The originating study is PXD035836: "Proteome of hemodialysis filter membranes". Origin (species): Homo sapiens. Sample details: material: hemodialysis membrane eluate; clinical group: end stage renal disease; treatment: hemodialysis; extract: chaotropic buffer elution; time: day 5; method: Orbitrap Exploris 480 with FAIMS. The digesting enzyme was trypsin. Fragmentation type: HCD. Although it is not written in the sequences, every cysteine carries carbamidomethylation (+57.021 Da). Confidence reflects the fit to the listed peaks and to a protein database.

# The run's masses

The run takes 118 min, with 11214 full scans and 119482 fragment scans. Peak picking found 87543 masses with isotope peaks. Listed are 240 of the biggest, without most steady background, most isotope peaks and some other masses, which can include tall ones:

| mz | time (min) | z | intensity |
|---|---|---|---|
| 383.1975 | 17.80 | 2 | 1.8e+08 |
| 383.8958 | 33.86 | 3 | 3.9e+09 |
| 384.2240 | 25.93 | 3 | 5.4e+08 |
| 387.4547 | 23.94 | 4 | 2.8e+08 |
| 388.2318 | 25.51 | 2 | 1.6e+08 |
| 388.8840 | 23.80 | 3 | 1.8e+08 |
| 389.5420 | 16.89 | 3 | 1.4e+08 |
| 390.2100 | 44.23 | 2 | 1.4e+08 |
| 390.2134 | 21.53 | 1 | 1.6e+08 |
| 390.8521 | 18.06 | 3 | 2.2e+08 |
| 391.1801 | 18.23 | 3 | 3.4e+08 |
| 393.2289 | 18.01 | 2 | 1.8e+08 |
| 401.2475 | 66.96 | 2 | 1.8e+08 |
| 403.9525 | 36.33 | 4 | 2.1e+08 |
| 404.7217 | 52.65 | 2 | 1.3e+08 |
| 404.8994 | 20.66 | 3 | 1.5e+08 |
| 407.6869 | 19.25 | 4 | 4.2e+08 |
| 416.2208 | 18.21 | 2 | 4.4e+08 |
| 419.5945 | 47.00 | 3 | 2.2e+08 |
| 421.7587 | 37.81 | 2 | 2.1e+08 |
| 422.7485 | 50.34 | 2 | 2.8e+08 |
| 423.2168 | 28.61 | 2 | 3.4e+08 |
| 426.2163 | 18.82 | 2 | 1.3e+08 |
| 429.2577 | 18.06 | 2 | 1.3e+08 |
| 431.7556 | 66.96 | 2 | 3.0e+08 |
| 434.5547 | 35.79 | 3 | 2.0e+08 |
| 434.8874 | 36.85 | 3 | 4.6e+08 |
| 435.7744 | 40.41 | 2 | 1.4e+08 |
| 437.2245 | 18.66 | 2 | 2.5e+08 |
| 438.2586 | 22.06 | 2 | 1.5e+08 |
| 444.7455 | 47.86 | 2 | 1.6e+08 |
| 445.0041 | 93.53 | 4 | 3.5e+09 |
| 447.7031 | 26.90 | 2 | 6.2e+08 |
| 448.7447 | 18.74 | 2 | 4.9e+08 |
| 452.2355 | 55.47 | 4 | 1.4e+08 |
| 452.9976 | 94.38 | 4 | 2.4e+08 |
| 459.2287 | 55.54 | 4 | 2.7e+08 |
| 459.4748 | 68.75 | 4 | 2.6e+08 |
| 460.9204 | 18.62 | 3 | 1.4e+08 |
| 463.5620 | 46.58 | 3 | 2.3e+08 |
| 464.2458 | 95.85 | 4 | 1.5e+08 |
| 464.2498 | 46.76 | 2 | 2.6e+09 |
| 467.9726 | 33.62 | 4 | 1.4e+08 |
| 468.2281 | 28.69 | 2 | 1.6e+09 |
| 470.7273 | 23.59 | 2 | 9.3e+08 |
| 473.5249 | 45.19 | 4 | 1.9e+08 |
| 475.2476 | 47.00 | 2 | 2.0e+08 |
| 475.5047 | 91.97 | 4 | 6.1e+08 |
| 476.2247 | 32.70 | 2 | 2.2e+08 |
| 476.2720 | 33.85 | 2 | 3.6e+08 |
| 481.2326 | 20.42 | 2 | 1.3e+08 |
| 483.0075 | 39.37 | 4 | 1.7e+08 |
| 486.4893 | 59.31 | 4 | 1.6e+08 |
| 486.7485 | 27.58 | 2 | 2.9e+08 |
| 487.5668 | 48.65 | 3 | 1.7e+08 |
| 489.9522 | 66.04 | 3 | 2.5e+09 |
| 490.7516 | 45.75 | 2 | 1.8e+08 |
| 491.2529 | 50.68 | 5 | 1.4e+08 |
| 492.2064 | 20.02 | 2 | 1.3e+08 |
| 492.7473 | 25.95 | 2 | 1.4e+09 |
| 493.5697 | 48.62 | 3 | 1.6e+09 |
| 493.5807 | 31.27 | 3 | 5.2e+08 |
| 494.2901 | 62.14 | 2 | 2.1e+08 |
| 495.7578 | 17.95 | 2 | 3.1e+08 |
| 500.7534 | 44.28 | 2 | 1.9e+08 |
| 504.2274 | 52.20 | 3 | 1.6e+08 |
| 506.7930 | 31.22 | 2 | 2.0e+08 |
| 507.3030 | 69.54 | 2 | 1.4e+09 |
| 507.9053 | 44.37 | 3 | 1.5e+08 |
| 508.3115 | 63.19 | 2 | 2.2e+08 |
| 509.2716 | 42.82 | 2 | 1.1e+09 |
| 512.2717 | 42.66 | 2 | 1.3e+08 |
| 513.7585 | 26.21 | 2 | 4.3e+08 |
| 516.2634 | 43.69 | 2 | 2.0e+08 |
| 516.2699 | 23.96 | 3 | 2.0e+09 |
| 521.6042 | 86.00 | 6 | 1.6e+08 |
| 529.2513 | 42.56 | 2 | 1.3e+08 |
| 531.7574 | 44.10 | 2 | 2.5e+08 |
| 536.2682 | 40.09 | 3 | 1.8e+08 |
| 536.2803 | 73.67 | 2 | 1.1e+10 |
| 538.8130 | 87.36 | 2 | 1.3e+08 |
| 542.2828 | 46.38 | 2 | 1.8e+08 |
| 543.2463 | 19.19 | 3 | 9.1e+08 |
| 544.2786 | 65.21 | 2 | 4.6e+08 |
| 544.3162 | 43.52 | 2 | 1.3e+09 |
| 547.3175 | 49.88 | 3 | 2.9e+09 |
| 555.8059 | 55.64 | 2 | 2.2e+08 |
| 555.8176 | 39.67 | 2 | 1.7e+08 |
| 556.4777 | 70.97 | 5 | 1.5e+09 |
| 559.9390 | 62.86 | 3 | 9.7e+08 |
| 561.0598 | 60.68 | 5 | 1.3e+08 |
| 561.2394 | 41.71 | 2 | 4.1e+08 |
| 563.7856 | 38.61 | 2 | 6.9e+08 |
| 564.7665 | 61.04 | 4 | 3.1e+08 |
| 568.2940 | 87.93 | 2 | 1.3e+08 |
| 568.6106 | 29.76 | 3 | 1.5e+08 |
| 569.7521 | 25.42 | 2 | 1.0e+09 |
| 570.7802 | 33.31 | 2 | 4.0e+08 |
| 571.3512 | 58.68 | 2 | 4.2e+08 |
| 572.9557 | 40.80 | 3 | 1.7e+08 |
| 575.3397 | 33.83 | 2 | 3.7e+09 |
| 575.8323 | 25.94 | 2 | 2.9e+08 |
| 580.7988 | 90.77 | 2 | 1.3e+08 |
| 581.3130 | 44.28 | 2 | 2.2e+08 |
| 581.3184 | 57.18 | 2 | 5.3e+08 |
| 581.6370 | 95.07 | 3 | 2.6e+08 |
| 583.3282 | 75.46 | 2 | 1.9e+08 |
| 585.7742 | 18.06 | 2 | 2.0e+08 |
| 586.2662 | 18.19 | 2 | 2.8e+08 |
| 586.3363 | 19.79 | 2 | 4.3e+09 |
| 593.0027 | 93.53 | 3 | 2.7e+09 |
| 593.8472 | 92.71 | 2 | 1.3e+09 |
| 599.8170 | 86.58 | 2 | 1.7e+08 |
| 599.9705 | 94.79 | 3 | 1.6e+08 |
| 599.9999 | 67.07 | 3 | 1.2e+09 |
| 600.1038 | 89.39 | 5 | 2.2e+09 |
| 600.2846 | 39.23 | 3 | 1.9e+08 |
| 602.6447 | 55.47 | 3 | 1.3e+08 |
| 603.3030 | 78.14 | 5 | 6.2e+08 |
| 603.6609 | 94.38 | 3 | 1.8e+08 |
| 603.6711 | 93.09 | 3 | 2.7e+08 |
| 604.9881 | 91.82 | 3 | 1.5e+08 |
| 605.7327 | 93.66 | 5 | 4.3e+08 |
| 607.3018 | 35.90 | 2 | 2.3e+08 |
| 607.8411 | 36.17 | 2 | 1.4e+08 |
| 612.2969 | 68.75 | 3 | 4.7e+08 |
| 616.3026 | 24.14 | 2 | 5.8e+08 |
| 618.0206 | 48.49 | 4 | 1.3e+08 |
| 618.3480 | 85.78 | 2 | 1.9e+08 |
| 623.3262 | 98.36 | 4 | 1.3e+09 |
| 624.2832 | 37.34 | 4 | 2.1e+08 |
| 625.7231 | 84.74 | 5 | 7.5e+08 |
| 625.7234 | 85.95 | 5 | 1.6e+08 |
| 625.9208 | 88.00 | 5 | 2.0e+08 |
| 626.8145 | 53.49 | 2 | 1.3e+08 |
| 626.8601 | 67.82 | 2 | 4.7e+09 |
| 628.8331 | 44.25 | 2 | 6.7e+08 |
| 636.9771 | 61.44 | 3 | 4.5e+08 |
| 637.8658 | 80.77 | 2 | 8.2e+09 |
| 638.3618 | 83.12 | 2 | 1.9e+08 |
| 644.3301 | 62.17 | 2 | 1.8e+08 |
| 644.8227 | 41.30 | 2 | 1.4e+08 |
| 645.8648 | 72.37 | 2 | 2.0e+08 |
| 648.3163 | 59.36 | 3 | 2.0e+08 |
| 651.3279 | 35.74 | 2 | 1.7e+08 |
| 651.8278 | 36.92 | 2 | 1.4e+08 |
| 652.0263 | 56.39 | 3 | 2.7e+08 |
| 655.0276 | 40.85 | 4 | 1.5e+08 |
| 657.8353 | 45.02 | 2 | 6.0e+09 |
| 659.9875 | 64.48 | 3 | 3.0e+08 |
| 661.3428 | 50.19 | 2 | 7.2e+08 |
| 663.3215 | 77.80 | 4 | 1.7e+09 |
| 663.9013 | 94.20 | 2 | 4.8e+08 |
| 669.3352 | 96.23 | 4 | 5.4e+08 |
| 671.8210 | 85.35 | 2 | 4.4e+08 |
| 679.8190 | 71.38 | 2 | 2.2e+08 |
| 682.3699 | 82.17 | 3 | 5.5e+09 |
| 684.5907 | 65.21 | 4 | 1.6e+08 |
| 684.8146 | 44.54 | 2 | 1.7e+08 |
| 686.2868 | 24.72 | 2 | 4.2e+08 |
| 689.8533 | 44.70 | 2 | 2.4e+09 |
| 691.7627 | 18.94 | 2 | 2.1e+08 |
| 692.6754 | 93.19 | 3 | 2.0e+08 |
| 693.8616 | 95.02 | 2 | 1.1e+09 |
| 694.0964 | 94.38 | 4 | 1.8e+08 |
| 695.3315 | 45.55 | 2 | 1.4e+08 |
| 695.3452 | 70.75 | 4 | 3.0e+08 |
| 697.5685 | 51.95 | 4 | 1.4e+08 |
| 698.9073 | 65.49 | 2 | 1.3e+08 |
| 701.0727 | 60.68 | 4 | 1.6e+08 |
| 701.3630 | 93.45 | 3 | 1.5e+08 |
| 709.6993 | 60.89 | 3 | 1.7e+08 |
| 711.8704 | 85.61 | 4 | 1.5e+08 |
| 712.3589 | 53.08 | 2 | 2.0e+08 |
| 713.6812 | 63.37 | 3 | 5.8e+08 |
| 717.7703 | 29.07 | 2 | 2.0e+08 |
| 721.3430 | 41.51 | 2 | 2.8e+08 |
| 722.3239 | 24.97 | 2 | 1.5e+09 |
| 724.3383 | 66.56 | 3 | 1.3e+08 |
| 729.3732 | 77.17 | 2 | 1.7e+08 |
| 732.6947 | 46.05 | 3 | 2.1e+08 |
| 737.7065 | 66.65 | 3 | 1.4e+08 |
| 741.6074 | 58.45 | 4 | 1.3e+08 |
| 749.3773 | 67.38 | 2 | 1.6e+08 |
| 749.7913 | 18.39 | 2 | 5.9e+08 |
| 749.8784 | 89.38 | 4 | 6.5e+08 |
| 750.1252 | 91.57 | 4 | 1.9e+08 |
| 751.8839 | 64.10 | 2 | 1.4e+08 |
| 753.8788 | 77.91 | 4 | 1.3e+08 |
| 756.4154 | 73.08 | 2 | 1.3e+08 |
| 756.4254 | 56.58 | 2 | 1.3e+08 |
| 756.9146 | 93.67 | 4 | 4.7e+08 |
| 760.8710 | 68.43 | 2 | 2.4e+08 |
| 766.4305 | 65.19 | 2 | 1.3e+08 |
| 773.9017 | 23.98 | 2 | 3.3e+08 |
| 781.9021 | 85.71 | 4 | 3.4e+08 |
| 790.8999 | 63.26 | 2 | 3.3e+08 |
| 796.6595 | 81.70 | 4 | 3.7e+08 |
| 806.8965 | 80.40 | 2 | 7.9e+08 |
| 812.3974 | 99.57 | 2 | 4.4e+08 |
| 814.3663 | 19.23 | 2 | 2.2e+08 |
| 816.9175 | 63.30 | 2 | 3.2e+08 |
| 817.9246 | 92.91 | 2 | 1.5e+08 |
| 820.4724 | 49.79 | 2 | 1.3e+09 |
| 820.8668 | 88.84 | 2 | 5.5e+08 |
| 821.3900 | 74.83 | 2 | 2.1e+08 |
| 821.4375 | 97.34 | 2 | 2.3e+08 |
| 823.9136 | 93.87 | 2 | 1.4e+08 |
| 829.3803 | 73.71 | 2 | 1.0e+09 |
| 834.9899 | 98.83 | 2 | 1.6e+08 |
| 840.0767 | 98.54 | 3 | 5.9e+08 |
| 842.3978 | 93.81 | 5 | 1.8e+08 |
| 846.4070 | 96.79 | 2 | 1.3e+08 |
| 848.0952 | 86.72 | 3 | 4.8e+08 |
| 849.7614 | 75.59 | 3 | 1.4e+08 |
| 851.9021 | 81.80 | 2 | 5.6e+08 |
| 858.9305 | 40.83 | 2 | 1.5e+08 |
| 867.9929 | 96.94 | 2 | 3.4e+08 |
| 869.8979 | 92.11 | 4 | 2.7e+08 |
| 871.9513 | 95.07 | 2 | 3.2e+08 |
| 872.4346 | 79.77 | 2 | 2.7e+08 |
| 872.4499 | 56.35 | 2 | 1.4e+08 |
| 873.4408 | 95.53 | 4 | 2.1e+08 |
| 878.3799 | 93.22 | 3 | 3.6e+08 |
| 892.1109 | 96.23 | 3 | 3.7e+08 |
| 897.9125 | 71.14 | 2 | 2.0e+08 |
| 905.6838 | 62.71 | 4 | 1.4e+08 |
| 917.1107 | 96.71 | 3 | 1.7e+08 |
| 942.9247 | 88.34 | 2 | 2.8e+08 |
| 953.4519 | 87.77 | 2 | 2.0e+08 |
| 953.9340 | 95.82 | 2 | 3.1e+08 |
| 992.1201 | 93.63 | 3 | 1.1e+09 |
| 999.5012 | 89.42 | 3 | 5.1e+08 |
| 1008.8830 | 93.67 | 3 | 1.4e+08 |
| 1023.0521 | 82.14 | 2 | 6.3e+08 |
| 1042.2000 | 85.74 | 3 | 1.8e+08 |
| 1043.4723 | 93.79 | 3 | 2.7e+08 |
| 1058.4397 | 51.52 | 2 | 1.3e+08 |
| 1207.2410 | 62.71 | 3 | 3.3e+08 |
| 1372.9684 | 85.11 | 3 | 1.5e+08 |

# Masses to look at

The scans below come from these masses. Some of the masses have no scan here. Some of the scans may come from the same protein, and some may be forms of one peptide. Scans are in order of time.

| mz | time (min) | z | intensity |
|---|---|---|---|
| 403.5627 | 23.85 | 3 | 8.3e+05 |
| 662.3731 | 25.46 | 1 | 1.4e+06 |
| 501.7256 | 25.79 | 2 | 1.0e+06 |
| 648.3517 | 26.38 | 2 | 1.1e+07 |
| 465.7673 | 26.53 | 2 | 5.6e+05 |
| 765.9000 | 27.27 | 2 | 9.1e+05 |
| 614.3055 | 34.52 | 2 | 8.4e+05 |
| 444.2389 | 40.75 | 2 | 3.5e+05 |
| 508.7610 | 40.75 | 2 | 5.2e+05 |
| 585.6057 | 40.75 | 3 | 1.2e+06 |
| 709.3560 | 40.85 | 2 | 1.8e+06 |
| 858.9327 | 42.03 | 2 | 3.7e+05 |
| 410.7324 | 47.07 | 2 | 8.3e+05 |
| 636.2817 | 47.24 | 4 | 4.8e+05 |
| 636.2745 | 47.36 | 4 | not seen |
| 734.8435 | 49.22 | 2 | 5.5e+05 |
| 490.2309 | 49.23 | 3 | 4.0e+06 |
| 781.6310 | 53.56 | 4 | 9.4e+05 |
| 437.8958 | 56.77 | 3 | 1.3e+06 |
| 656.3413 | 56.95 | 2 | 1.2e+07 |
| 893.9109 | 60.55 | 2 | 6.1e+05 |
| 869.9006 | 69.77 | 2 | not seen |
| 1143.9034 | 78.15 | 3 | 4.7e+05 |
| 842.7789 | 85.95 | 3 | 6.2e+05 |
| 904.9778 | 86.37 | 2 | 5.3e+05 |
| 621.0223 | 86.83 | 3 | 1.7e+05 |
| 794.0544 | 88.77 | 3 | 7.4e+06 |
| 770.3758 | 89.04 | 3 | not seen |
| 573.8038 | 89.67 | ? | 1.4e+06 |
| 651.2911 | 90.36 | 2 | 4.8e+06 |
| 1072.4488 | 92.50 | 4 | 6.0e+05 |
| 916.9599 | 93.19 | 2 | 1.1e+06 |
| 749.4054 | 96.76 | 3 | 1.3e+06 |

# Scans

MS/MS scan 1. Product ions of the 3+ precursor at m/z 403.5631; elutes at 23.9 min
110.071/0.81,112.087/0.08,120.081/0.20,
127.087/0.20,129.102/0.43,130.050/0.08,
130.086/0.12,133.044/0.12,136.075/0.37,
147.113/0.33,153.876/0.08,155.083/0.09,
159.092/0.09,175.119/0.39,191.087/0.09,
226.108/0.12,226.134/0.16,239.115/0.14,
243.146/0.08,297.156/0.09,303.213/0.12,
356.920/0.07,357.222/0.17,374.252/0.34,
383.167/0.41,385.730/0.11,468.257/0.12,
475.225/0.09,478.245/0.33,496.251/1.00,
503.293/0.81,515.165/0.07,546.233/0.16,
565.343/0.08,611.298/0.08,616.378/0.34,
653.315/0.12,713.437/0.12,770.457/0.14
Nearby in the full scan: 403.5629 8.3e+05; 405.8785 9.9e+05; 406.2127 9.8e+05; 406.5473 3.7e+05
Call: HTSLGPLEAKR (confidence 99%)
Protein: Complement component C8 alpha chain (C8A, P07357)
Ion assignments: 175.119 -> y1, 303.213 -> y2, 374.252 -> y3, 503.293 -> y4, 616.378 -> y5, 713.437 -> y6, 357.222 -> y6(2+), 770.457 -> y7, 385.730 -> y7(2+), 239.115 -> b2, 496.251 -> b5, 297.156 -> b6(2+), 243.146 -> y4-H2O(2+), 478.245 -> b5-H2O, 468.257 -> a5, 127.087 -> int(GP-CO), 155.083 -> int(GP), 110.071 -> immonium H, 112.087 -> immonium R-NH3

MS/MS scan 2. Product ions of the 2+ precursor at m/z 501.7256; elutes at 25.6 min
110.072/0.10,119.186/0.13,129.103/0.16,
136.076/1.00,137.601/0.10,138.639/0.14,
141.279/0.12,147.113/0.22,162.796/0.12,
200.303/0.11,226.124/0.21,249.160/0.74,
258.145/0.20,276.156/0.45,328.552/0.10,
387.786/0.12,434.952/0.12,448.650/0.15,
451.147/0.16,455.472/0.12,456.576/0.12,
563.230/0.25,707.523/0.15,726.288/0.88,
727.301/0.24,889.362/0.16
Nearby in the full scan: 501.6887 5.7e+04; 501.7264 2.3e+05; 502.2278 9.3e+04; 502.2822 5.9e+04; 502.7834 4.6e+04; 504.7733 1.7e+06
Call: LYYGDDEK (confidence 99%)
Protein: Complement component C8 alpha chain (C8A, P07357)
Ion assignments: 147.113 -> y1, 276.156 -> y2, 563.230 -> y5, 726.288 -> y6, 889.362 -> y7, 727.301 -> b6, 129.103 -> y1-H2O, 258.145 -> y2-H2O, 249.160 -> a2, 451.147 -> int(YGDD), 136.076 -> immonium Y

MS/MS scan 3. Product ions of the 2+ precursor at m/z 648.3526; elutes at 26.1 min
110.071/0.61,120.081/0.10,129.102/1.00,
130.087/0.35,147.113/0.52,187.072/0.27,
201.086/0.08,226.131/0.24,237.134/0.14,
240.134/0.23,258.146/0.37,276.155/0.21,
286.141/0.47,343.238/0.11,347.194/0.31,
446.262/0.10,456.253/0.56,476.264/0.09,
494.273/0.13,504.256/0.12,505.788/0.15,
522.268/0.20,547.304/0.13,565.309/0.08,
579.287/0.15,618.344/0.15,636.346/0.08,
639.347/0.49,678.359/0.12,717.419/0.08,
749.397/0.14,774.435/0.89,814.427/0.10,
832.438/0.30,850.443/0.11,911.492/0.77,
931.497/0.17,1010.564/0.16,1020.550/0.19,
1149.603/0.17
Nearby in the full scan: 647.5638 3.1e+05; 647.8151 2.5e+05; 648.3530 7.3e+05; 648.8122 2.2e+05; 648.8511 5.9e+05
Call: EGVVHGVATVAEK (confidence 99%)
Protein: Alpha-synuclein (SNCA, P37840)
Ion assignments: 147.113 -> y1, 276.155 -> y2, 347.194 -> y3, 446.262 -> y4, 547.304 -> y5, 618.344 -> y6, 717.419 -> y7, 774.435 -> y8, 911.492 -> y9, 456.253 -> y9(2+), 1010.564 -> y10, 505.788 -> y10(2+), 187.072 -> b2, 286.141 -> b3, 522.268 -> b5, 579.287 -> b6, 678.359 -> b7, 749.397 -> b8, 850.443 -> b9, 1020.550 -> b11, 1149.603 -> b12, 129.102 -> y1-H2O, 130.087 -> y1-NH3, 504.256 -> b5-H2O, 832.438 -> b9-H2O, 931.497 -> b10-H2O, 258.146 -> a3, 494.273 -> a5, 639.347 -> p-H2O(2+), 201.086 -> int(AE), 237.134 -> int(VH), 110.071 -> immonium H

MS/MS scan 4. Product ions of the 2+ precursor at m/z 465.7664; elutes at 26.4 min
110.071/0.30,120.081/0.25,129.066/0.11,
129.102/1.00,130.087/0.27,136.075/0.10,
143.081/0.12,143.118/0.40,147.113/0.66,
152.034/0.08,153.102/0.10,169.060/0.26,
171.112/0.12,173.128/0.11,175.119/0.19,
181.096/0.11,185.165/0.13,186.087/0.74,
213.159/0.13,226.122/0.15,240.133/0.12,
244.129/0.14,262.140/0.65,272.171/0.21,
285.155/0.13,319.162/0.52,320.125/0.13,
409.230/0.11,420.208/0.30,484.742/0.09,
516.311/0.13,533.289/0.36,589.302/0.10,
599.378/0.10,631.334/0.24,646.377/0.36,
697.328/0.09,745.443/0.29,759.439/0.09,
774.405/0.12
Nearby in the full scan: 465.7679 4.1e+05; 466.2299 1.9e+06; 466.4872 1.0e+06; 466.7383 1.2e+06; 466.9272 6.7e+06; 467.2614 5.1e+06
Call: GNLLLTGDK (confidence 95%)
Protein: E3 ubiquitin-protein ligase UBR4 (UBR4, Q5T4S7)
Ion assignments: 147.113 -> y1, 262.140 -> y2, 319.162 -> y3, 420.208 -> y4, 533.289 -> y5, 646.377 -> y6, 285.155 -> b3, 129.102 -> y1-H2O, 130.087 -> y1-NH3, 244.129 -> y2-H2O

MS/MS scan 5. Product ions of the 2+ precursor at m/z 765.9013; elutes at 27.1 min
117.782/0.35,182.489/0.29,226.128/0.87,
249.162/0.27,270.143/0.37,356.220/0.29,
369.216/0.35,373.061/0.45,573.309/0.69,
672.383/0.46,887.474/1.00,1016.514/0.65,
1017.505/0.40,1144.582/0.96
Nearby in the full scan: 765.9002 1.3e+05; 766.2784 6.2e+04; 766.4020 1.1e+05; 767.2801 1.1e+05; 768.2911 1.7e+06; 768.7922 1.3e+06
Call: LSSVQESQVAQQAR (confidence 90%)
Protein: Apolipoprotein C-III (APOC3, P02656)
Ion assignments: 573.309 -> y5, 672.383 -> y6, 887.474 -> y8, 1016.514 -> y9, 1144.582 -> y10, 270.143 -> b3-H2O, 369.216 -> b4-H2O

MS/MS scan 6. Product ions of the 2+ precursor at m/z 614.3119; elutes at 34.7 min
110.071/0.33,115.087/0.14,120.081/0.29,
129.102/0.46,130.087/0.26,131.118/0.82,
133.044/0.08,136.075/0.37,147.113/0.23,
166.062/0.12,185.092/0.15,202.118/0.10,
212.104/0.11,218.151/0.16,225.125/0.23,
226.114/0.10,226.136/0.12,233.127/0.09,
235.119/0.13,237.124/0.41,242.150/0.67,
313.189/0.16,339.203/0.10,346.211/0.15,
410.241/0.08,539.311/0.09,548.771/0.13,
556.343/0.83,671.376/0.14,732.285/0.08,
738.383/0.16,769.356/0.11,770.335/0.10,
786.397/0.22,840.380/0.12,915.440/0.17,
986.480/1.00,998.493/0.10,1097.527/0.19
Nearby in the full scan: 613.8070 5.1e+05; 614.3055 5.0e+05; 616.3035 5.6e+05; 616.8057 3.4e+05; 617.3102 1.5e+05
Call: LQAEDDPLQAK (confidence 99%)
Protein: Defensin-6 (DEFA6, Q01524)
Ion assignments: 147.113 -> y1, 218.151 -> y2, 346.211 -> y3, 556.343 -> y5, 671.376 -> y6, 786.397 -> y7, 915.440 -> y8, 986.480 -> y9, 242.150 -> b2, 313.189 -> b3, 129.102 -> y1-H2O, 130.087 -> y1-NH3, 539.311 -> y5-NH3, 1097.527 -> y10-NH3, 548.771 -> y10-H2O(2+), 225.125 -> b2-NH3, 339.203 -> int(PLQ), 410.241 -> int(PLQA)

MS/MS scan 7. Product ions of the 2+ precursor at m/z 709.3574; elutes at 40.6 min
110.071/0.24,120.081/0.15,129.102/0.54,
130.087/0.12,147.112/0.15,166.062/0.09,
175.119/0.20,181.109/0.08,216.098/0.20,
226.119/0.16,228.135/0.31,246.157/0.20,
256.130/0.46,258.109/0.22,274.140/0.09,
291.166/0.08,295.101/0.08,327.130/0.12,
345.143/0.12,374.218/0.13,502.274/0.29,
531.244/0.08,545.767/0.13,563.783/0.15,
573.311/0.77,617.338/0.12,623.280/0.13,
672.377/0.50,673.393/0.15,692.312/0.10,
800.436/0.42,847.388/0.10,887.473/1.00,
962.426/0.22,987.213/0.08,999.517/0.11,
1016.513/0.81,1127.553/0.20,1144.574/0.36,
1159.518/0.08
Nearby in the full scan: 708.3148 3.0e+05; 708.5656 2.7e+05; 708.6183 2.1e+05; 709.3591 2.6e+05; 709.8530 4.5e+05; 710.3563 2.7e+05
Compared with scan 5, the neutral mass is about 113.09 Da lighter. Recurring here: scan 5's y5, y6, y8, y9 and y10.
Call: SSVQESQVAQQAR (confidence 99%)
Protein: Apolipoprotein C-III (APOC3, P02656)
Ion assignments: 175.119 -> y1, 246.157 -> y2, 374.218 -> y3, 502.274 -> y4, 573.311 -> y5, 672.377 -> y6, 800.436 -> y7, 887.473 -> y8, 1016.513 -> y9, 1144.574 -> y10, 274.140 -> b3, 531.244 -> b5, 1127.553 -> y10-NH3, 563.783 -> y10-H2O(2+), 256.130 -> b3-H2O, 216.098 -> int(SQ), 228.135 -> int(VQ), 258.109 -> int(QE), 327.130 -> int(QES-H2O), 345.143 -> int(QES)

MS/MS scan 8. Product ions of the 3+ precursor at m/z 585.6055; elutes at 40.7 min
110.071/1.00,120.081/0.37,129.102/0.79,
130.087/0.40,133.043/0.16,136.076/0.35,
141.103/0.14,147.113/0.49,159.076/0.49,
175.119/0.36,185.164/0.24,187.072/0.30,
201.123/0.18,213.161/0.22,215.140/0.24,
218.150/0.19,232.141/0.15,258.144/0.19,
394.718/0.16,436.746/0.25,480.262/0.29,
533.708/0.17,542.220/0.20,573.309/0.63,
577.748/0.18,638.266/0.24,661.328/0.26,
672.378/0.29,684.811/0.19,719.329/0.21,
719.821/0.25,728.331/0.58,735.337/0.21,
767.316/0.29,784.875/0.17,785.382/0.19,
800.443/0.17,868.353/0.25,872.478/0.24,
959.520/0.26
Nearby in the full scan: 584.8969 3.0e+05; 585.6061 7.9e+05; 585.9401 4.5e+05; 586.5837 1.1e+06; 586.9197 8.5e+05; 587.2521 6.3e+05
Against scan 7, this peptide measures about 337.09 Da heavier. Shared peaks include scan 7's y1, y5, y6 and y7. Moved by the same mass: that scan's b5 to 868.353 (b8 here).
Call: DALSSVQESQVAQQAR and a calcium ion in place of two protons (+37.947 Da), position not fixed by the fragments (confidence 90%)
Protein: Apolipoprotein C-III (APOC3, P02656)
Ion assignments: 175.119 -> y1, 573.309 -> y5, 672.378 -> y6, 800.443 -> y7, 684.811 -> y12(2+), 728.331 -> y13(2+), 784.875 -> y14(2+), 187.072 -> b2, 868.353 -> b8, 719.329 -> y13-H2O(2+), 719.821 -> y13-NH3(2+), 159.076 -> a2, 785.382 -> y14(2+) 13C

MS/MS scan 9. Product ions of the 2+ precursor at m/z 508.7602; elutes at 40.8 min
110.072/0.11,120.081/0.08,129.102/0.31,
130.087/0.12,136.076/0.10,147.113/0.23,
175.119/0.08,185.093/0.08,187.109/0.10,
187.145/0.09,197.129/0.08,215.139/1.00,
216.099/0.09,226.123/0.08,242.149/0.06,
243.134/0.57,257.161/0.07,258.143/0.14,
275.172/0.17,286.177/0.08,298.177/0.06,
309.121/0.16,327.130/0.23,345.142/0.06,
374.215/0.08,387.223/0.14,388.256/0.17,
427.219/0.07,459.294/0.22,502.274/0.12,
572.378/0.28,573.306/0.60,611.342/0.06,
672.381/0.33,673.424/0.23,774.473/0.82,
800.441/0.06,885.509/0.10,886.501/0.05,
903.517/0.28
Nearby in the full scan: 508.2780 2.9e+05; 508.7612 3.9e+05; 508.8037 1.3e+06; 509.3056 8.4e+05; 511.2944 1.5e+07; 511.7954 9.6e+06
Compared with scan 7, this peptide measures about 401.19 Da lighter. Shared peaks include scan 7's y1, y3, y4, y5, y6 and y7.
Call: ESQVAQQAR (confidence 99%)
Protein: Apolipoprotein C-III (APOC3, P02656)
Ion assignments: 175.119 -> y1, 374.215 -> y3, 502.274 -> y4, 573.306 -> y5, 672.381 -> y6, 800.441 -> y7, 345.142 -> b3, 327.130 -> b3-H2O

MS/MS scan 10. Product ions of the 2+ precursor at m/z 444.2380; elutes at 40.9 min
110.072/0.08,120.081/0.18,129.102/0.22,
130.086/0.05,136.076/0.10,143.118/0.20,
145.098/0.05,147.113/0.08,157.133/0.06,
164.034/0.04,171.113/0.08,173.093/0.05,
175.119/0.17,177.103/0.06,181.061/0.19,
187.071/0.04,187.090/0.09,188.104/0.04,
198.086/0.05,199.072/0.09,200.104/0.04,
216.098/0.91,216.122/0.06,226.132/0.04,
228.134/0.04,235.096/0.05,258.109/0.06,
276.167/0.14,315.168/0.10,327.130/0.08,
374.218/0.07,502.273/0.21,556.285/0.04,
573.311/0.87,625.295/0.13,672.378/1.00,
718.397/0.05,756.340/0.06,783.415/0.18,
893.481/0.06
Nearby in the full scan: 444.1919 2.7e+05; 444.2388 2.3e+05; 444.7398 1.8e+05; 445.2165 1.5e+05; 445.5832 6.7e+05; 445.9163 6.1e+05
Against scan 9, the neutral mass is about 129.04 Da lighter. The two peak together, so the shorter may have broken off the longer in the ion source. Shared peaks include that scan's y1, y3, y4, y5 and y6. Shifted by that mass: scan 9's b3 to 216.098 (b2 here).
Call: SQVAQQAR (confidence 99%)
Protein: Apolipoprotein C-III (APOC3, P02656)
Ion assignments: 175.119 -> y1, 374.218 -> y3, 502.273 -> y4, 573.311 -> y5, 672.378 -> y6, 216.098 -> b2, 315.168 -> b3, 556.285 -> y5-NH3, 783.415 -> y7-NH3, 198.086 -> b2-H2O, 199.072 -> b2-NH3, 625.295 -> b6-NH3, 188.104 -> a2, 143.118 -> int(VA-CO), 171.113 -> int(VA), 200.104 -> int(AQ), 228.134 -> int(QV)

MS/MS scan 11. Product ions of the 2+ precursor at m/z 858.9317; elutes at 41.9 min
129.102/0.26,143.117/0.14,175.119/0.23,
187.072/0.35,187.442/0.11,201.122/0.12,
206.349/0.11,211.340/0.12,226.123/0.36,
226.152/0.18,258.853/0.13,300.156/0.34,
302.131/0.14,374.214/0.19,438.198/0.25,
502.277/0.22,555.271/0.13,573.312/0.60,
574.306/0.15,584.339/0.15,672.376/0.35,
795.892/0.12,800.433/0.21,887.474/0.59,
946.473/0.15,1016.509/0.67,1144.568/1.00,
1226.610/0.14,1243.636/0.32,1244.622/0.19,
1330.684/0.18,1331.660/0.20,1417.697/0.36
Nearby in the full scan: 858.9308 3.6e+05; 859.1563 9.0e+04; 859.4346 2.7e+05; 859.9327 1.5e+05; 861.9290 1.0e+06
Compared with scan 8, the neutral mass is about 37.95 Da lighter. Shared peaks include scan 8's b2, y1, y5, y6 and y7.
Call: DALSSVQESQVAQQAR (confidence 99%)
Protein: Apolipoprotein C-III (APOC3, P02656)
Ion assignments: 175.119 -> y1, 374.214 -> y3, 502.277 -> y4, 573.312 -> y5, 672.376 -> y6, 800.433 -> y7, 887.474 -> y8, 1016.509 -> y9, 1243.636 -> y11, 1330.684 -> y12, 1417.697 -> y13, 187.072 -> b2, 300.156 -> b3, 1144.568 -> b11, 1226.610 -> y11-NH3, 555.271 -> b6-H2O, 201.122 -> int(LS)

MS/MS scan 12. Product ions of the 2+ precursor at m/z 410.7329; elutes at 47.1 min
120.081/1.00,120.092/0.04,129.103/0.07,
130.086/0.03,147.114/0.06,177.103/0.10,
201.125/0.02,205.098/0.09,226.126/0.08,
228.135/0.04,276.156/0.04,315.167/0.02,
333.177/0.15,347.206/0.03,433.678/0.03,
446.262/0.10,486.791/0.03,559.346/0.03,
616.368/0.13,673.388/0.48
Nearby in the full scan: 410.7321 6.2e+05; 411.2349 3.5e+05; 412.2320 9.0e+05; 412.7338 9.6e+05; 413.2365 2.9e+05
Call: FGGLEGLK (confidence 99%)
Protein: Protein tyrosine phosphatase domain-containing protein 1 (PTPDC1, A2A3K4)
Ion assignments: 147.114 -> y1, 446.262 -> y4, 559.346 -> y5, 616.368 -> y6, 673.388 -> y7, 205.098 -> b2, 129.103 -> y1-H2O, 130.086 -> y1-NH3, 177.103 -> a2, 228.135 -> int(GGL), 120.081 -> immonium F

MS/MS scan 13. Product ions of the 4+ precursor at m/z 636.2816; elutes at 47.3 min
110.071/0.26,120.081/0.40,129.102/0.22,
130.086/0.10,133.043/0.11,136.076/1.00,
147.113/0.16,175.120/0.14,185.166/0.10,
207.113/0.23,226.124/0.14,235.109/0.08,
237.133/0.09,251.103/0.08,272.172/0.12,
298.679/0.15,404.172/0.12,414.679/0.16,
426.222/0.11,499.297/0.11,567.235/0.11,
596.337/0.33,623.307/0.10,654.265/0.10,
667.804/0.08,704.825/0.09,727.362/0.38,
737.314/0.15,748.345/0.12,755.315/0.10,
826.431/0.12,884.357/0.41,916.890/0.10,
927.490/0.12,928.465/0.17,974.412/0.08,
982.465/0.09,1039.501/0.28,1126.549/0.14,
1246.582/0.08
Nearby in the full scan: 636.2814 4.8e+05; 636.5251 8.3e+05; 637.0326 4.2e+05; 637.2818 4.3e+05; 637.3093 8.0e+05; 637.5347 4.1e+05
Call: RSCYSTEYSYGTCTVMGINHR (confidence 99%)
Protein: Defensin-6 (DEFA6, Q01524)
Ion assignments: 175.120 -> y1, 426.222 -> y3, 596.337 -> y5, 727.362 -> y6, 826.431 -> y7, 927.490 -> y8, 623.307 -> y11(2+), 704.825 -> y12(2+), 748.345 -> y13(2+), 404.172 -> b3, 567.235 -> b4, 654.265 -> b5, 755.315 -> b6, 884.357 -> b7, 737.314 -> b6-H2O, 251.103 -> int(YS), 110.071 -> immonium H, 133.043 -> immonium C(cam), 136.076 -> immonium Y

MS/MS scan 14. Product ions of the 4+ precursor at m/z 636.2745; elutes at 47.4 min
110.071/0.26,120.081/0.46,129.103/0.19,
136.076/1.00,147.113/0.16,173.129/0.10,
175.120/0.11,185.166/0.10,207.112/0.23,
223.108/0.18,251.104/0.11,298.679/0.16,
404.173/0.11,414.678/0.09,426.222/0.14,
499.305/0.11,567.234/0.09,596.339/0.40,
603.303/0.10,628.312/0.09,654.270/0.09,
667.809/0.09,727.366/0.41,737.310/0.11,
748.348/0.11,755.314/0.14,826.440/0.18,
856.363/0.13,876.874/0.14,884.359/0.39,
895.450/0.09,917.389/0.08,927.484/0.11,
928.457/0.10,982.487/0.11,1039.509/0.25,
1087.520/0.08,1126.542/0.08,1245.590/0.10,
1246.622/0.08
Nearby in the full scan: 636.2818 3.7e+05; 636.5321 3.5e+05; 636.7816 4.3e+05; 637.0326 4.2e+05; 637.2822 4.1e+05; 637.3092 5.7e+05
The same precursor as scan 13 and at about the same time. Recurring here: scan 13's b6, b7, y1, y3, y6, y7, y8 and y13(2+).
Call: RSCYSTEYSYGTCTVMGINHR (confidence 90%)
Protein: Defensin-6 (DEFA6, Q01524)
Ion assignments: 175.120 -> y1, 426.222 -> y3, 727.366 -> y6, 826.440 -> y7, 927.484 -> y8, 1087.520 -> y9, 1245.590 -> y11, 748.348 -> y13(2+), 404.173 -> b3, 567.234 -> b4, 654.270 -> b5, 755.314 -> b6, 884.359 -> b7, 737.310 -> b6-H2O, 856.363 -> a7, 223.108 -> int(YS-CO), 251.104 -> int(YS), 110.071 -> immonium H, 136.076 -> immonium Y

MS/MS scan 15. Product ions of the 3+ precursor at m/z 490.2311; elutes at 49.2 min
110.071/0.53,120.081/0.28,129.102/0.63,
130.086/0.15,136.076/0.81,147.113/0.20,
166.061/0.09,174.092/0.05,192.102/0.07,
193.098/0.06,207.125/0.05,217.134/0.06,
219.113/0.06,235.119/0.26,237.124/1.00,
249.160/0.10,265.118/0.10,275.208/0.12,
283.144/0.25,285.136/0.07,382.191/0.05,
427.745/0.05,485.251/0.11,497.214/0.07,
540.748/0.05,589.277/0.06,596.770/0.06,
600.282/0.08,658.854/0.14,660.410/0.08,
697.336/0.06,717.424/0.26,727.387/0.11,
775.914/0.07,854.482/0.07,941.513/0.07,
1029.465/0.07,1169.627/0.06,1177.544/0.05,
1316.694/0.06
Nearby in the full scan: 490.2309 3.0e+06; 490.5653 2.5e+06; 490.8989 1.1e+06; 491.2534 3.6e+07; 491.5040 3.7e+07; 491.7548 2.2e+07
Call: LYYGDDEKYFR (confidence 90%)
Protein: Complement component C8 alpha chain (C8A, P07357)
Ion assignments: 485.251 -> y3, 1029.465 -> y8, 596.770 -> y9(2+), 249.160 -> a2, 120.081 -> immonium F, 136.076 -> immonium Y

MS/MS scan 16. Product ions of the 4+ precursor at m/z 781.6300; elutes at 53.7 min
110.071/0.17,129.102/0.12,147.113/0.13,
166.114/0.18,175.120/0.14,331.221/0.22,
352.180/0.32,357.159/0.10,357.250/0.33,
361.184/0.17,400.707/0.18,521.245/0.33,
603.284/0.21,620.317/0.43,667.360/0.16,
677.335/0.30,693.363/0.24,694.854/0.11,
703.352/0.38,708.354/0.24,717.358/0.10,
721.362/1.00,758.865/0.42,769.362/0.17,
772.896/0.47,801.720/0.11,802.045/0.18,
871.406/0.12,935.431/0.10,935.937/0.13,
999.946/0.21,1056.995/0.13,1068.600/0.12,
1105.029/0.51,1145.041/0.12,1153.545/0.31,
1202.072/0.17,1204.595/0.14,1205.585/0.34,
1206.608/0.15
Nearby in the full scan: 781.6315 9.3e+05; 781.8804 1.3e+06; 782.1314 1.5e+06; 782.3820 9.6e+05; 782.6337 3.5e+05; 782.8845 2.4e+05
Call: RSYNVTPPPIEESHPYYQEIYNDRR (confidence 90%)
Protein: Bisphosphoglycerate mutase (BPGM, P07738)
Ion assignments: 175.120 -> y1, 331.221 -> y2, 166.114 -> y2(2+), 758.865 -> y11(2+), 935.431 -> y14(2+), 999.946 -> y15(2+), 1105.029 -> y17(2+), 1153.545 -> y18(2+), 769.362 -> y18(3+), 1202.072 -> y19(2+), 801.720 -> y19(3+), 521.245 -> b4, 620.317 -> b5, 721.362 -> b6, 361.184 -> b6(2+), 1145.041 -> y18-NH3(2+), 603.284 -> b5-NH3, 703.352 -> b6-H2O, 352.180 -> b6-H2O(2+), 400.707 -> b7-H2O(2+), 110.071 -> immonium H, 935.937 -> y14(2+) 13C

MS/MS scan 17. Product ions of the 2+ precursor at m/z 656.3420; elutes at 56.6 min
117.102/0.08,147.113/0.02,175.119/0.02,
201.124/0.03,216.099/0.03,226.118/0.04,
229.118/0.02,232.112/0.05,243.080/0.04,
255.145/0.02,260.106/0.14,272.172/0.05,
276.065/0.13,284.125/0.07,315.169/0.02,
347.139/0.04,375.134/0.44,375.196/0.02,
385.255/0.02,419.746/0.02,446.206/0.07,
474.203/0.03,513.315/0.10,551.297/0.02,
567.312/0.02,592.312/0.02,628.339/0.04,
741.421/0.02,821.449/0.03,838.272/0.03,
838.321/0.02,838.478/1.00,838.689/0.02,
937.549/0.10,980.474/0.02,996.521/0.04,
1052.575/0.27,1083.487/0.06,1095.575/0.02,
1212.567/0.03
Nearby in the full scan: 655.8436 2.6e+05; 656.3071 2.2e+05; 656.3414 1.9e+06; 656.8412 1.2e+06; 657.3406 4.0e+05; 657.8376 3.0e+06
Call: VCDVPLDQLPR (confidence 99%)
Protein: Bisphosphoglycerate mutase (BPGM, P07738)
Ion assignments: 175.119 -> y1, 272.172 -> y2, 385.255 -> y3, 513.315 -> y4, 628.339 -> y5, 741.421 -> y6, 838.478 -> y7, 419.746 -> y7(2+), 937.549 -> y8, 1052.575 -> y9, 260.106 -> b2, 375.134 -> b3, 474.203 -> b4, 255.145 -> y2-NH3, 821.449 -> y7-NH3, 232.112 -> a2, 347.139 -> a3, 446.206 -> a4, 201.124 -> int(LD-CO), 229.118 -> int(LD), 276.065 -> int(CD), 567.312 -> int(PLDQL)

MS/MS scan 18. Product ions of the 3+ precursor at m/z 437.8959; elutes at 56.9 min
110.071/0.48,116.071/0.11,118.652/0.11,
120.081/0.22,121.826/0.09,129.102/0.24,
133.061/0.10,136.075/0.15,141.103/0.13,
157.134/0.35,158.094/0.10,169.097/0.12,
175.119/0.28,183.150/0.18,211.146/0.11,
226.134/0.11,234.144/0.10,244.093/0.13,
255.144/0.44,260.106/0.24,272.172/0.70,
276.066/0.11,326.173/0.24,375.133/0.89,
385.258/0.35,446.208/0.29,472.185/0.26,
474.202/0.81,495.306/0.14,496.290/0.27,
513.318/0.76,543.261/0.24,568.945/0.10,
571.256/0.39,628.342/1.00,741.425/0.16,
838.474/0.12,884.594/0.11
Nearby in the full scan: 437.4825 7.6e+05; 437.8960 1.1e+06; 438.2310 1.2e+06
Same neutral mass as scan 17, at another charge and at about the same time. Shared peaks include that scan's b4, y1, y2, y3, y4, y5, y6 and y7.
Call: VCDVPLDQLPR (confidence 99%)
Protein: Bisphosphoglycerate mutase (BPGM, P07738)
Ion assignments: 175.119 -> y1, 272.172 -> y2, 385.258 -> y3, 513.318 -> y4, 628.342 -> y5, 741.425 -> y6, 838.474 -> y7, 260.106 -> b2, 375.133 -> b3, 474.202 -> b4, 571.256 -> b5, 158.094 -> y1-NH3, 255.144 -> y2-NH3, 495.306 -> y4-H2O, 496.290 -> y4-NH3, 446.208 -> a4, 543.261 -> a5, 183.150 -> int(PL-CO), 211.146 -> int(PL), 244.093 -> int(DQ), 276.066 -> int(CD), 326.173 -> int(PLD), 472.185 -> int(CDVP)

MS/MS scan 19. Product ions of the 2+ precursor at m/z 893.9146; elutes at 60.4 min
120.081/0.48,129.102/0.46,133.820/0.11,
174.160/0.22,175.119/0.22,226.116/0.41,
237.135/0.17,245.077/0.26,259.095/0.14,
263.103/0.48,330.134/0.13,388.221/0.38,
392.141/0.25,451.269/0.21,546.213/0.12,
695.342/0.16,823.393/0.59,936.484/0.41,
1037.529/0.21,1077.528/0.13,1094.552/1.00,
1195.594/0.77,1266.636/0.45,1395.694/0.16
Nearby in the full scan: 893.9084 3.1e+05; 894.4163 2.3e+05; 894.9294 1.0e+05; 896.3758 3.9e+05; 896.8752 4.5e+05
Call: FDEEATGTIQEDYLR (confidence 99%)
Protein: Myosin regulatory light chain 12A (MYL12A, P19105) (or a close relative)
Ion assignments: 175.119 -> y1, 451.269 -> y3, 695.342 -> y5, 823.393 -> y6, 936.484 -> y7, 1037.529 -> y8, 1094.552 -> y9, 1195.594 -> y10, 1266.636 -> y11, 1395.694 -> y12, 263.103 -> b2, 392.141 -> b3, 1077.528 -> y9-NH3, 245.077 -> int(DE), 259.095 -> int(EE), 120.081 -> immonium F

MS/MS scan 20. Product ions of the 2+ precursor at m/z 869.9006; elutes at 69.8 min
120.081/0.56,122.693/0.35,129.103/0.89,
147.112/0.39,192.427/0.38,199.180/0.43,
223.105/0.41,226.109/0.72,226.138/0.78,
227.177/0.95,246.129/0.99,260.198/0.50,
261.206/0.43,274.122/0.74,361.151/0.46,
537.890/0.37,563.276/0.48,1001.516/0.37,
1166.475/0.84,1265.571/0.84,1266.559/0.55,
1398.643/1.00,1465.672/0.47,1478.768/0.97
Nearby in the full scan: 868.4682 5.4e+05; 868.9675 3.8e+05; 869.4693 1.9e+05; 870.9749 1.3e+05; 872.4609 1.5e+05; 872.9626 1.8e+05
Call: CLSLVMDDEIESEAK (confidence 90%)
Protein: Nexilin (NEXN, Q0ZGT2)
Ion assignments: 147.112 -> y1, 563.276 -> y5, 1166.475 -> y10, 1265.571 -> y11, 1465.672 -> y13, 274.122 -> b2, 361.151 -> b3, 129.103 -> y1-H2O, 246.129 -> a2

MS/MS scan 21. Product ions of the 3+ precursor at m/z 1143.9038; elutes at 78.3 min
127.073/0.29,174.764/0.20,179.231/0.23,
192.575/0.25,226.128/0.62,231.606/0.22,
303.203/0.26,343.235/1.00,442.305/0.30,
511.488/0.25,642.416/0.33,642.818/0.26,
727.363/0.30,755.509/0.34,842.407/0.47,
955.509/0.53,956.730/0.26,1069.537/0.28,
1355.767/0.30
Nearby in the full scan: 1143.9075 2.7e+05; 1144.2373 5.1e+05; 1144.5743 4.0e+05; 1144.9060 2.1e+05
Call: RAEQIEDINNTGTESASEEGDDSLLITVVPVK (confidence 90%)
Protein: Nexilin (NEXN, Q0ZGT2)
Ion assignments: 343.235 -> y3, 442.305 -> y4, 642.416 -> y6, 755.509 -> y7, 1355.767 -> y13, 727.363 -> b6, 842.407 -> b7, 1069.537 -> b9, 642.818 -> b11(2+)

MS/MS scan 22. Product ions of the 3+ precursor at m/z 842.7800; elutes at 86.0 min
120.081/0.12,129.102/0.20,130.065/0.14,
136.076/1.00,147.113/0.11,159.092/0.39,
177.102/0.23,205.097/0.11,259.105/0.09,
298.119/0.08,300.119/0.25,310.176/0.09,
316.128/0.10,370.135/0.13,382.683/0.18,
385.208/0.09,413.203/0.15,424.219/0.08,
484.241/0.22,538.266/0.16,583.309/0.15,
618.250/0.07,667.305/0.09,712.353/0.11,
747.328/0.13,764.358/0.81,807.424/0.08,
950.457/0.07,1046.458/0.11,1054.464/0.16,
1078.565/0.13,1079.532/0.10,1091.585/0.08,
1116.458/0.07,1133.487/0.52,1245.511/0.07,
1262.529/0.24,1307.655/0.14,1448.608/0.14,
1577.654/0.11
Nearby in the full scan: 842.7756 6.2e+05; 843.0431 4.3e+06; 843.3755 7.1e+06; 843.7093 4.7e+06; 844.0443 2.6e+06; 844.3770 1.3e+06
Call: RIQTYLQSTKPIIDLYEEMGK (confidence 60%)
Protein: UMP-CMP kinase (CMPK1, P30085), if the peptide is right
Ion assignments: 147.113 -> y1, 1307.655 -> y11, 1091.585 -> b9, 129.102 -> y1-H2O, 136.076 -> immonium Y

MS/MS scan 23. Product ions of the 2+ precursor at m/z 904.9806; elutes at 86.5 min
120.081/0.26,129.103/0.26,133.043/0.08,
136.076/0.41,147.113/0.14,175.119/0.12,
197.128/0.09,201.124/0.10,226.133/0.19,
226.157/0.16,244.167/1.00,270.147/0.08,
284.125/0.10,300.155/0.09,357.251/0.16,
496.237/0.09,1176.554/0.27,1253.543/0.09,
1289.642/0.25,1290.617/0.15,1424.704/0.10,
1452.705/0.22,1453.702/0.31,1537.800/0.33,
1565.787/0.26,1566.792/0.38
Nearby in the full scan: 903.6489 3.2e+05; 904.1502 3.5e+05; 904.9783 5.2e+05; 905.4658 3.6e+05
Call: DSLEFREIGELYLPK (confidence 90%)
Protein: Alpha-1-antichymotrypsin (SERPINA3, P01011)
Ion assignments: 147.113 -> y1, 244.167 -> y2, 357.251 -> y3, 1176.554 -> b10, 1289.642 -> b11, 1452.705 -> b12, 1565.787 -> b13, 129.103 -> y1-H2O, 226.157 -> y2-H2O, 1424.704 -> a12, 1537.800 -> a13, 201.124 -> int(SL), 300.155 -> int(EIG), 120.081 -> immonium F, 136.076 -> immonium Y, 1453.702 -> b12 13C, 1566.792 -> b13 13C

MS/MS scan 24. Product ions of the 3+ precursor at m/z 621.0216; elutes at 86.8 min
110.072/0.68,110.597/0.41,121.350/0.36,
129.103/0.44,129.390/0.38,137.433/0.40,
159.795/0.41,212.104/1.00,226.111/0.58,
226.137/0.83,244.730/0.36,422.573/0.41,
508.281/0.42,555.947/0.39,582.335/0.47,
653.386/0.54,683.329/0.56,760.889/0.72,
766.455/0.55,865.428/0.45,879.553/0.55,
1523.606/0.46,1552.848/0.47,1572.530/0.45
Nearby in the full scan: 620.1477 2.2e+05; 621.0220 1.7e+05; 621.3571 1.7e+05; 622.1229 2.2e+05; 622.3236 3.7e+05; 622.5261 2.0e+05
Call: GHQGFGVLSVILANHAIK (confidence 90%)
Protein: E3 ubiquitin-protein ligase UBR4 (UBR4, Q5T4S7)
Ion assignments: 582.335 -> y5, 653.386 -> y6, 766.455 -> y7, 879.553 -> y8, 683.329 -> b7, 129.103 -> y1-H2O, 226.137 -> y4-NH3(2+), 865.428 -> b9-H2O, 110.072 -> immonium H

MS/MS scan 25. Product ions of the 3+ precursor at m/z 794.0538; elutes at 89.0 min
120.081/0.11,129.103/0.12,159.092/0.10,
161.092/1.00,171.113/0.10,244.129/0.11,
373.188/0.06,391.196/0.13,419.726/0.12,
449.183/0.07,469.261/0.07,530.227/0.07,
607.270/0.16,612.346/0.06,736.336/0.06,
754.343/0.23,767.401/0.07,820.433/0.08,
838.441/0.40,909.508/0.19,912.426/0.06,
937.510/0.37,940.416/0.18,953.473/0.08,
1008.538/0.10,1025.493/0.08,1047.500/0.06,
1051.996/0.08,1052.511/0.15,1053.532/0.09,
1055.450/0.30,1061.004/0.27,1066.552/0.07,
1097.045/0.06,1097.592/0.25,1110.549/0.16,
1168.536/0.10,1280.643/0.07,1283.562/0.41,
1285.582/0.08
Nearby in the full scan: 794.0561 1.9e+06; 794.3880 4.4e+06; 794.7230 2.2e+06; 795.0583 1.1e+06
Call: DKFSEFWDLDPEVRPTSAVAA (confidence 99%)
Protein: Apolipoprotein C-III (APOC3, P02656)
Ion assignments: 161.092 -> y2, 1097.592 -> y11, 244.129 -> b2, 391.196 -> b3, 607.270 -> b5, 754.343 -> b6, 940.416 -> b7, 1055.450 -> b8, 1168.536 -> b9, 1283.562 -> b10, 1025.493 -> b17(2+), 1061.004 -> b18(2+), 1110.549 -> b19(2+), 373.188 -> b3-H2O, 736.336 -> b6-H2O, 1051.996 -> b18-H2O(2+), 912.426 -> a7, 171.113 -> int(AV), 449.183 -> int(FWD), 530.227 -> int(WDLD), 120.081 -> immonium F, 159.092 -> immonium W

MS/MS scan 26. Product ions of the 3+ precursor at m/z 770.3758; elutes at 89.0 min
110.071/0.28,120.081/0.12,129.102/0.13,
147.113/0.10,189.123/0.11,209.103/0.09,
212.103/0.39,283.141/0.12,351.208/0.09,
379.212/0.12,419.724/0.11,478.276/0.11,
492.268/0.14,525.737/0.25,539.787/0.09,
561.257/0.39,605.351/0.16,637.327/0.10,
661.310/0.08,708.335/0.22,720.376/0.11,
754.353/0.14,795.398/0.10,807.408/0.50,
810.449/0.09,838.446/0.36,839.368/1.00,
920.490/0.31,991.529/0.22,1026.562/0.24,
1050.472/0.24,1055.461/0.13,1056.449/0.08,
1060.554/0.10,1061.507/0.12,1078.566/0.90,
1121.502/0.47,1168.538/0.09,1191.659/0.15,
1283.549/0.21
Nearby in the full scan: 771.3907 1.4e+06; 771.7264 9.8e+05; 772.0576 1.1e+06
Compared with scan 25, this peptide measures about 71.03 Da lighter. Recurring here: that scan's b6, b8, b9 and b10. Moved by the same mass: that scan's y11 to 1026.562 (y10 here).
Call: DKFSEFWDLDPEVRPTSAVA (confidence 85%)
Protein: Apolipoprotein C-III (APOC3, P02656)
Ion assignments: 189.123 -> y2, 351.208 -> y7(2+), 1026.562 -> y10, 754.353 -> b6, 1055.461 -> b8, 1168.538 -> b9, 1283.549 -> b10, 120.081 -> immonium F

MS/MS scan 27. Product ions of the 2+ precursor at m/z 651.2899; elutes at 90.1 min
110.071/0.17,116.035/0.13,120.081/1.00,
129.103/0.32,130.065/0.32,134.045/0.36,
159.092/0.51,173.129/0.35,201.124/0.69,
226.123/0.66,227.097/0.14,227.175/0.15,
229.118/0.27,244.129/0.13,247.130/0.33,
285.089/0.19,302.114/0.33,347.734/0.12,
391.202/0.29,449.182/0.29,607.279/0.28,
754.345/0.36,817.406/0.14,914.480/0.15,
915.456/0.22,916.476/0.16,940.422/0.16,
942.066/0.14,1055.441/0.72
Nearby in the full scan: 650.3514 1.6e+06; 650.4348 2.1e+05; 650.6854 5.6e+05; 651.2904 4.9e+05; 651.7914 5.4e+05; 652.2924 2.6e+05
Against scan 25, this peptide measures about 1078.57 Da lighter. The peaks in common include scan 25's b2, b3, b5, b6, b7 and b8.
Call: DKFSEFWDLD (confidence 99%)
Protein: Apolipoprotein C-III (APOC3, P02656)
Ion assignments: 134.045 -> y1, 247.130 -> y2, 244.129 -> b2, 391.202 -> b3, 607.279 -> b5, 754.345 -> b6, 940.422 -> b7, 1055.441 -> b8, 116.035 -> y1-H2O, 229.118 -> y2-H2O, 226.123 -> b2-H2O, 302.114 -> int(WD), 449.182 -> int(FWD), 120.081 -> immonium F, 159.092 -> immonium W

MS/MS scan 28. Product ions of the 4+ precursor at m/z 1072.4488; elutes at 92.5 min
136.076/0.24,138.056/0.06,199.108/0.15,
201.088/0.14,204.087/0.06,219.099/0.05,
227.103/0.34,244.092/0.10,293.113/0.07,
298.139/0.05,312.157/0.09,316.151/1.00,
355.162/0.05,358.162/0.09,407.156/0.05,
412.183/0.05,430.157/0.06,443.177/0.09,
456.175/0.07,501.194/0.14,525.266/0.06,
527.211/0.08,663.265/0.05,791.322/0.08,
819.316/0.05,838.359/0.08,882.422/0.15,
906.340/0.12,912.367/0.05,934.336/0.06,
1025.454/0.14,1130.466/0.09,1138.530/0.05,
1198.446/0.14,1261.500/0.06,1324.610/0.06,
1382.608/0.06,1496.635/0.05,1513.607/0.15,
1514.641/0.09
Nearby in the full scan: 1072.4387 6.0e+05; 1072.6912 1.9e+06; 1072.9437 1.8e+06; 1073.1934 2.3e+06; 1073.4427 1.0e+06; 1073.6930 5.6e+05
Call: NEEGAPQEGILEDMPVDPDNEAYEMPSEEGYQDYEPEA (confidence 90%)
Protein: Alpha-synuclein (SNCA, P37840)
Ion assignments: 219.099 -> y2, 316.151 -> y3, 1513.607 -> y13, 244.092 -> b2, 430.157 -> b4, 501.194 -> b5, 912.367 -> b9, 1025.454 -> b10, 1138.530 -> b11, 1382.608 -> b13, 201.088 -> y2-H2O, 298.139 -> y3-H2O, 1496.635 -> b14-NH3, 199.108 -> int(EP-CO), 227.103 -> int(EP), 293.113 -> int(YE), 312.157 -> int(PVD), 355.162 -> int(PQE), 358.162 -> int(LED), 407.156 -> int(YQD), 412.183 -> int(PQEG), 443.177 -> int(PSEE), 456.175 -> int(PDNE), 525.266 -> int(PQEGI), 527.211 -> int(PDNEA), 663.265 -> int(PSEEGY), 136.076 -> immonium Y

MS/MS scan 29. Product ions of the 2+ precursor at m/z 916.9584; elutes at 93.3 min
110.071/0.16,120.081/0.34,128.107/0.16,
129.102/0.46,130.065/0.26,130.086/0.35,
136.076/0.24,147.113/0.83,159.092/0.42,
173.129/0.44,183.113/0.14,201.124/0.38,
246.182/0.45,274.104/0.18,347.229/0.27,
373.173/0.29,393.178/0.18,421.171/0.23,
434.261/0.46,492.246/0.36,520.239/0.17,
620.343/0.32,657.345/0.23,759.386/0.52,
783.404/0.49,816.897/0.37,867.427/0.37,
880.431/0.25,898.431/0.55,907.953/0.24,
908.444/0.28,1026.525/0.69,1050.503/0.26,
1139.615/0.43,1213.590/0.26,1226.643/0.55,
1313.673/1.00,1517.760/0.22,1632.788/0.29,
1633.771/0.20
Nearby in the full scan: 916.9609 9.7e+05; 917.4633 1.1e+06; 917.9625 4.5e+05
Call: VTDGFSSLKDYWSTVK (confidence 99%)
Protein: Apolipoprotein C-III (APOC3, P02656)
Ion assignments: 147.113 -> y1, 246.182 -> y2, 347.229 -> y3, 434.261 -> y4, 620.343 -> y5, 783.404 -> y6, 898.431 -> y7, 1026.525 -> y8, 1139.615 -> y9, 1226.643 -> y10, 1313.673 -> y11, 657.345 -> y11(2+), 1517.760 -> y13, 759.386 -> y13(2+), 1632.788 -> y14, 816.897 -> y14(2+), 867.427 -> y15(2+), 201.124 -> b2, 373.173 -> b4, 520.239 -> b5, 1050.503 -> b10, 129.102 -> y1-H2O, 130.086 -> y1-NH3, 183.113 -> b2-H2O, 173.129 -> a2, 492.246 -> a5, 907.953 -> p-H2O(2+), 908.444 -> p-NH3(2+), 274.104 -> int(TDG), 421.171 -> int(TDGF), 120.081 -> immonium F, 136.076 -> immonium Y, 159.092 -> immonium W

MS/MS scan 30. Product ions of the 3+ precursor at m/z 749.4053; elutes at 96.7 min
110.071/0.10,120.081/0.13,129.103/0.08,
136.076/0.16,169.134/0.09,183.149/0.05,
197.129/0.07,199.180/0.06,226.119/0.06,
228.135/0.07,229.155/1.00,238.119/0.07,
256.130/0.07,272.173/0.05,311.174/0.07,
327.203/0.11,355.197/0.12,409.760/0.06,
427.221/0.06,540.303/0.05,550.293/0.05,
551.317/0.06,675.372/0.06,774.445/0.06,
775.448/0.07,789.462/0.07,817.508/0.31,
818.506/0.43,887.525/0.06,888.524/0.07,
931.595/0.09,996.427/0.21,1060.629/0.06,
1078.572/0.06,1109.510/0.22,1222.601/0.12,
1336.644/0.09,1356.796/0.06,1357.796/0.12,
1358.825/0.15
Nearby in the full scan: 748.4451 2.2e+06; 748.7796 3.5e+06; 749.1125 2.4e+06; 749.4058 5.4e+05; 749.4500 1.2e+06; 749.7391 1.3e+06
Call: HLEGISDEDIINITLPTGVPI (confidence 90%)
Protein: Bisphosphoglycerate mutase (BPGM, P07738)
Ion assignments: 229.155 -> y2, 550.293 -> b5, 996.427 -> b9, 1109.510 -> b10, 1222.601 -> b11, 1336.644 -> b12, 238.119 -> int(PTG-H2O), 256.130 -> int(PTG), 355.197 -> int(PTGV), 110.071 -> immonium H

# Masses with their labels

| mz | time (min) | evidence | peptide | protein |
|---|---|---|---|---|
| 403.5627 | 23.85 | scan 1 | HTSLGPLEAKR | C8A |
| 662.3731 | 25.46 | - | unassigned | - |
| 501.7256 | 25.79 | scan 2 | LYYGDDEK | C8A |
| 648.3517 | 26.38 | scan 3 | EGVVHGVATVAEK | SNCA |
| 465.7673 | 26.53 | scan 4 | GNLLLTGDK | UBR4 |
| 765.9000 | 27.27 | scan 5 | LSSVQESQVAQQAR | APOC3 |
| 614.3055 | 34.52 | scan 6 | LQAEDDPLQAK | DEFA6 |
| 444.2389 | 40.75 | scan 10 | SQVAQQAR | APOC3 |
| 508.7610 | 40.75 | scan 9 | ESQVAQQAR | APOC3 |
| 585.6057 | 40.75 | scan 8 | DALSSVQESQVAQQAR plus a calcium ion in place of two protons (+37.947 Da), site not determined | APOC3 |
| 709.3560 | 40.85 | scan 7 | SSVQESQVAQQAR | APOC3 |
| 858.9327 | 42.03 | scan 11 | DALSSVQESQVAQQAR | APOC3 |
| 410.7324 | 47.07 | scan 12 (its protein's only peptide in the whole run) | FGGLEGLK | PTPDC1 (rests on one peptide) |
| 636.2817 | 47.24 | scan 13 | RSCYSTEYSYGTCTVMGINHR | DEFA6 |
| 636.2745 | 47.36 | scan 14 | RSCYSTEYSYGTCTVMGINHR | DEFA6 |
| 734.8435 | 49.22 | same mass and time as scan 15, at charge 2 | LYYGDDEKYFR | C8A |
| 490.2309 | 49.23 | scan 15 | LYYGDDEKYFR | C8A |
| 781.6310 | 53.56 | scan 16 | RSYNVTPPPIEESHPYYQEIYNDRR | BPGM |
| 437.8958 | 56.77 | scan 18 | VCDVPLDQLPR | BPGM |
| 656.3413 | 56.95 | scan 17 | VCDVPLDQLPR | BPGM |
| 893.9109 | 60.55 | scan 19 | FDEEATGTIQEDYLR | MYL12A (or a close relative) |
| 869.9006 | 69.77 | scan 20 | CLSLVMDDEIESEAK | NEXN |
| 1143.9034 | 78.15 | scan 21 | RAEQIEDINNTGTESASEEGDDSLLITVVPVK | NEXN |
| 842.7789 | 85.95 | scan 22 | RIQTYLQSTKPIIDLYEEMGK (uncertain) | CMPK1, if the peptide is right |
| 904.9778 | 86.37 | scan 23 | DSLEFREIGELYLPK | SERPINA3 |
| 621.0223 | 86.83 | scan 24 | GHQGFGVLSVILANHAIK | UBR4 |
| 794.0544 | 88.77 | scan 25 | DKFSEFWDLDPEVRPTSAVAA | APOC3 |
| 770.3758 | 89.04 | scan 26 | DKFSEFWDLDPEVRPTSAVA | APOC3 |
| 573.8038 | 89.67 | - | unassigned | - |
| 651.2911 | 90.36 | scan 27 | DKFSEFWDLD | APOC3 |
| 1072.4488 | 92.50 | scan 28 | NEEGAPQEGILEDMPVDPDNEAYEMPSEEGYQDYEPEA | SNCA |
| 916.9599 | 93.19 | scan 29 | VTDGFSSLKDYWSTVK | APOC3 |
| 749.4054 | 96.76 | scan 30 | HLEGISDEDIINITLPTGVPI | BPGM |

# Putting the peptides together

- Scans 1, 2 and 15: 3 peptides of Complement component C8 alpha chain (C8A, P07357). These scans cover residues 197-207 and 470-480 of its 584 residues.
- Scans 3 and 28: 2 peptides of Alpha-synuclein (SNCA, P37840). These scans cover residues 46-58 and 103-140 of its 140 residues.
- Scans 4 and 24: 2 peptides of E3 ubiquitin-protein ligase UBR4 (UBR4, Q5T4S7). These scans cover residues 465-482 and 4583-4591 of its 5183 residues.
- Scans 5, 7, 8, 9, 10, 11, 25, 26, 27 and 29: 9 peptides of Apolipoprotein C-III (APOC3, P02656). These scans cover residues 45-60 and 63-99 of its 99 residues.
- Scans 6, 13 and 14: 2 peptides of Defensin-6 (DEFA6, Q01524). These scans cover residues 22-32 and 76-96 of its 100 residues.
- Scans 16, 17, 18 and 30: 3 peptides of Bisphosphoglycerate mutase (BPGM, P07738). These scans cover residues 117-141, 144-154 and 198-218 of its 259 residues.
- Scans 20 and 21: 2 peptides of Nexilin (NEXN, Q0ZGT2). These scans cover residues 146-177 and 224-238 of its 675 residues.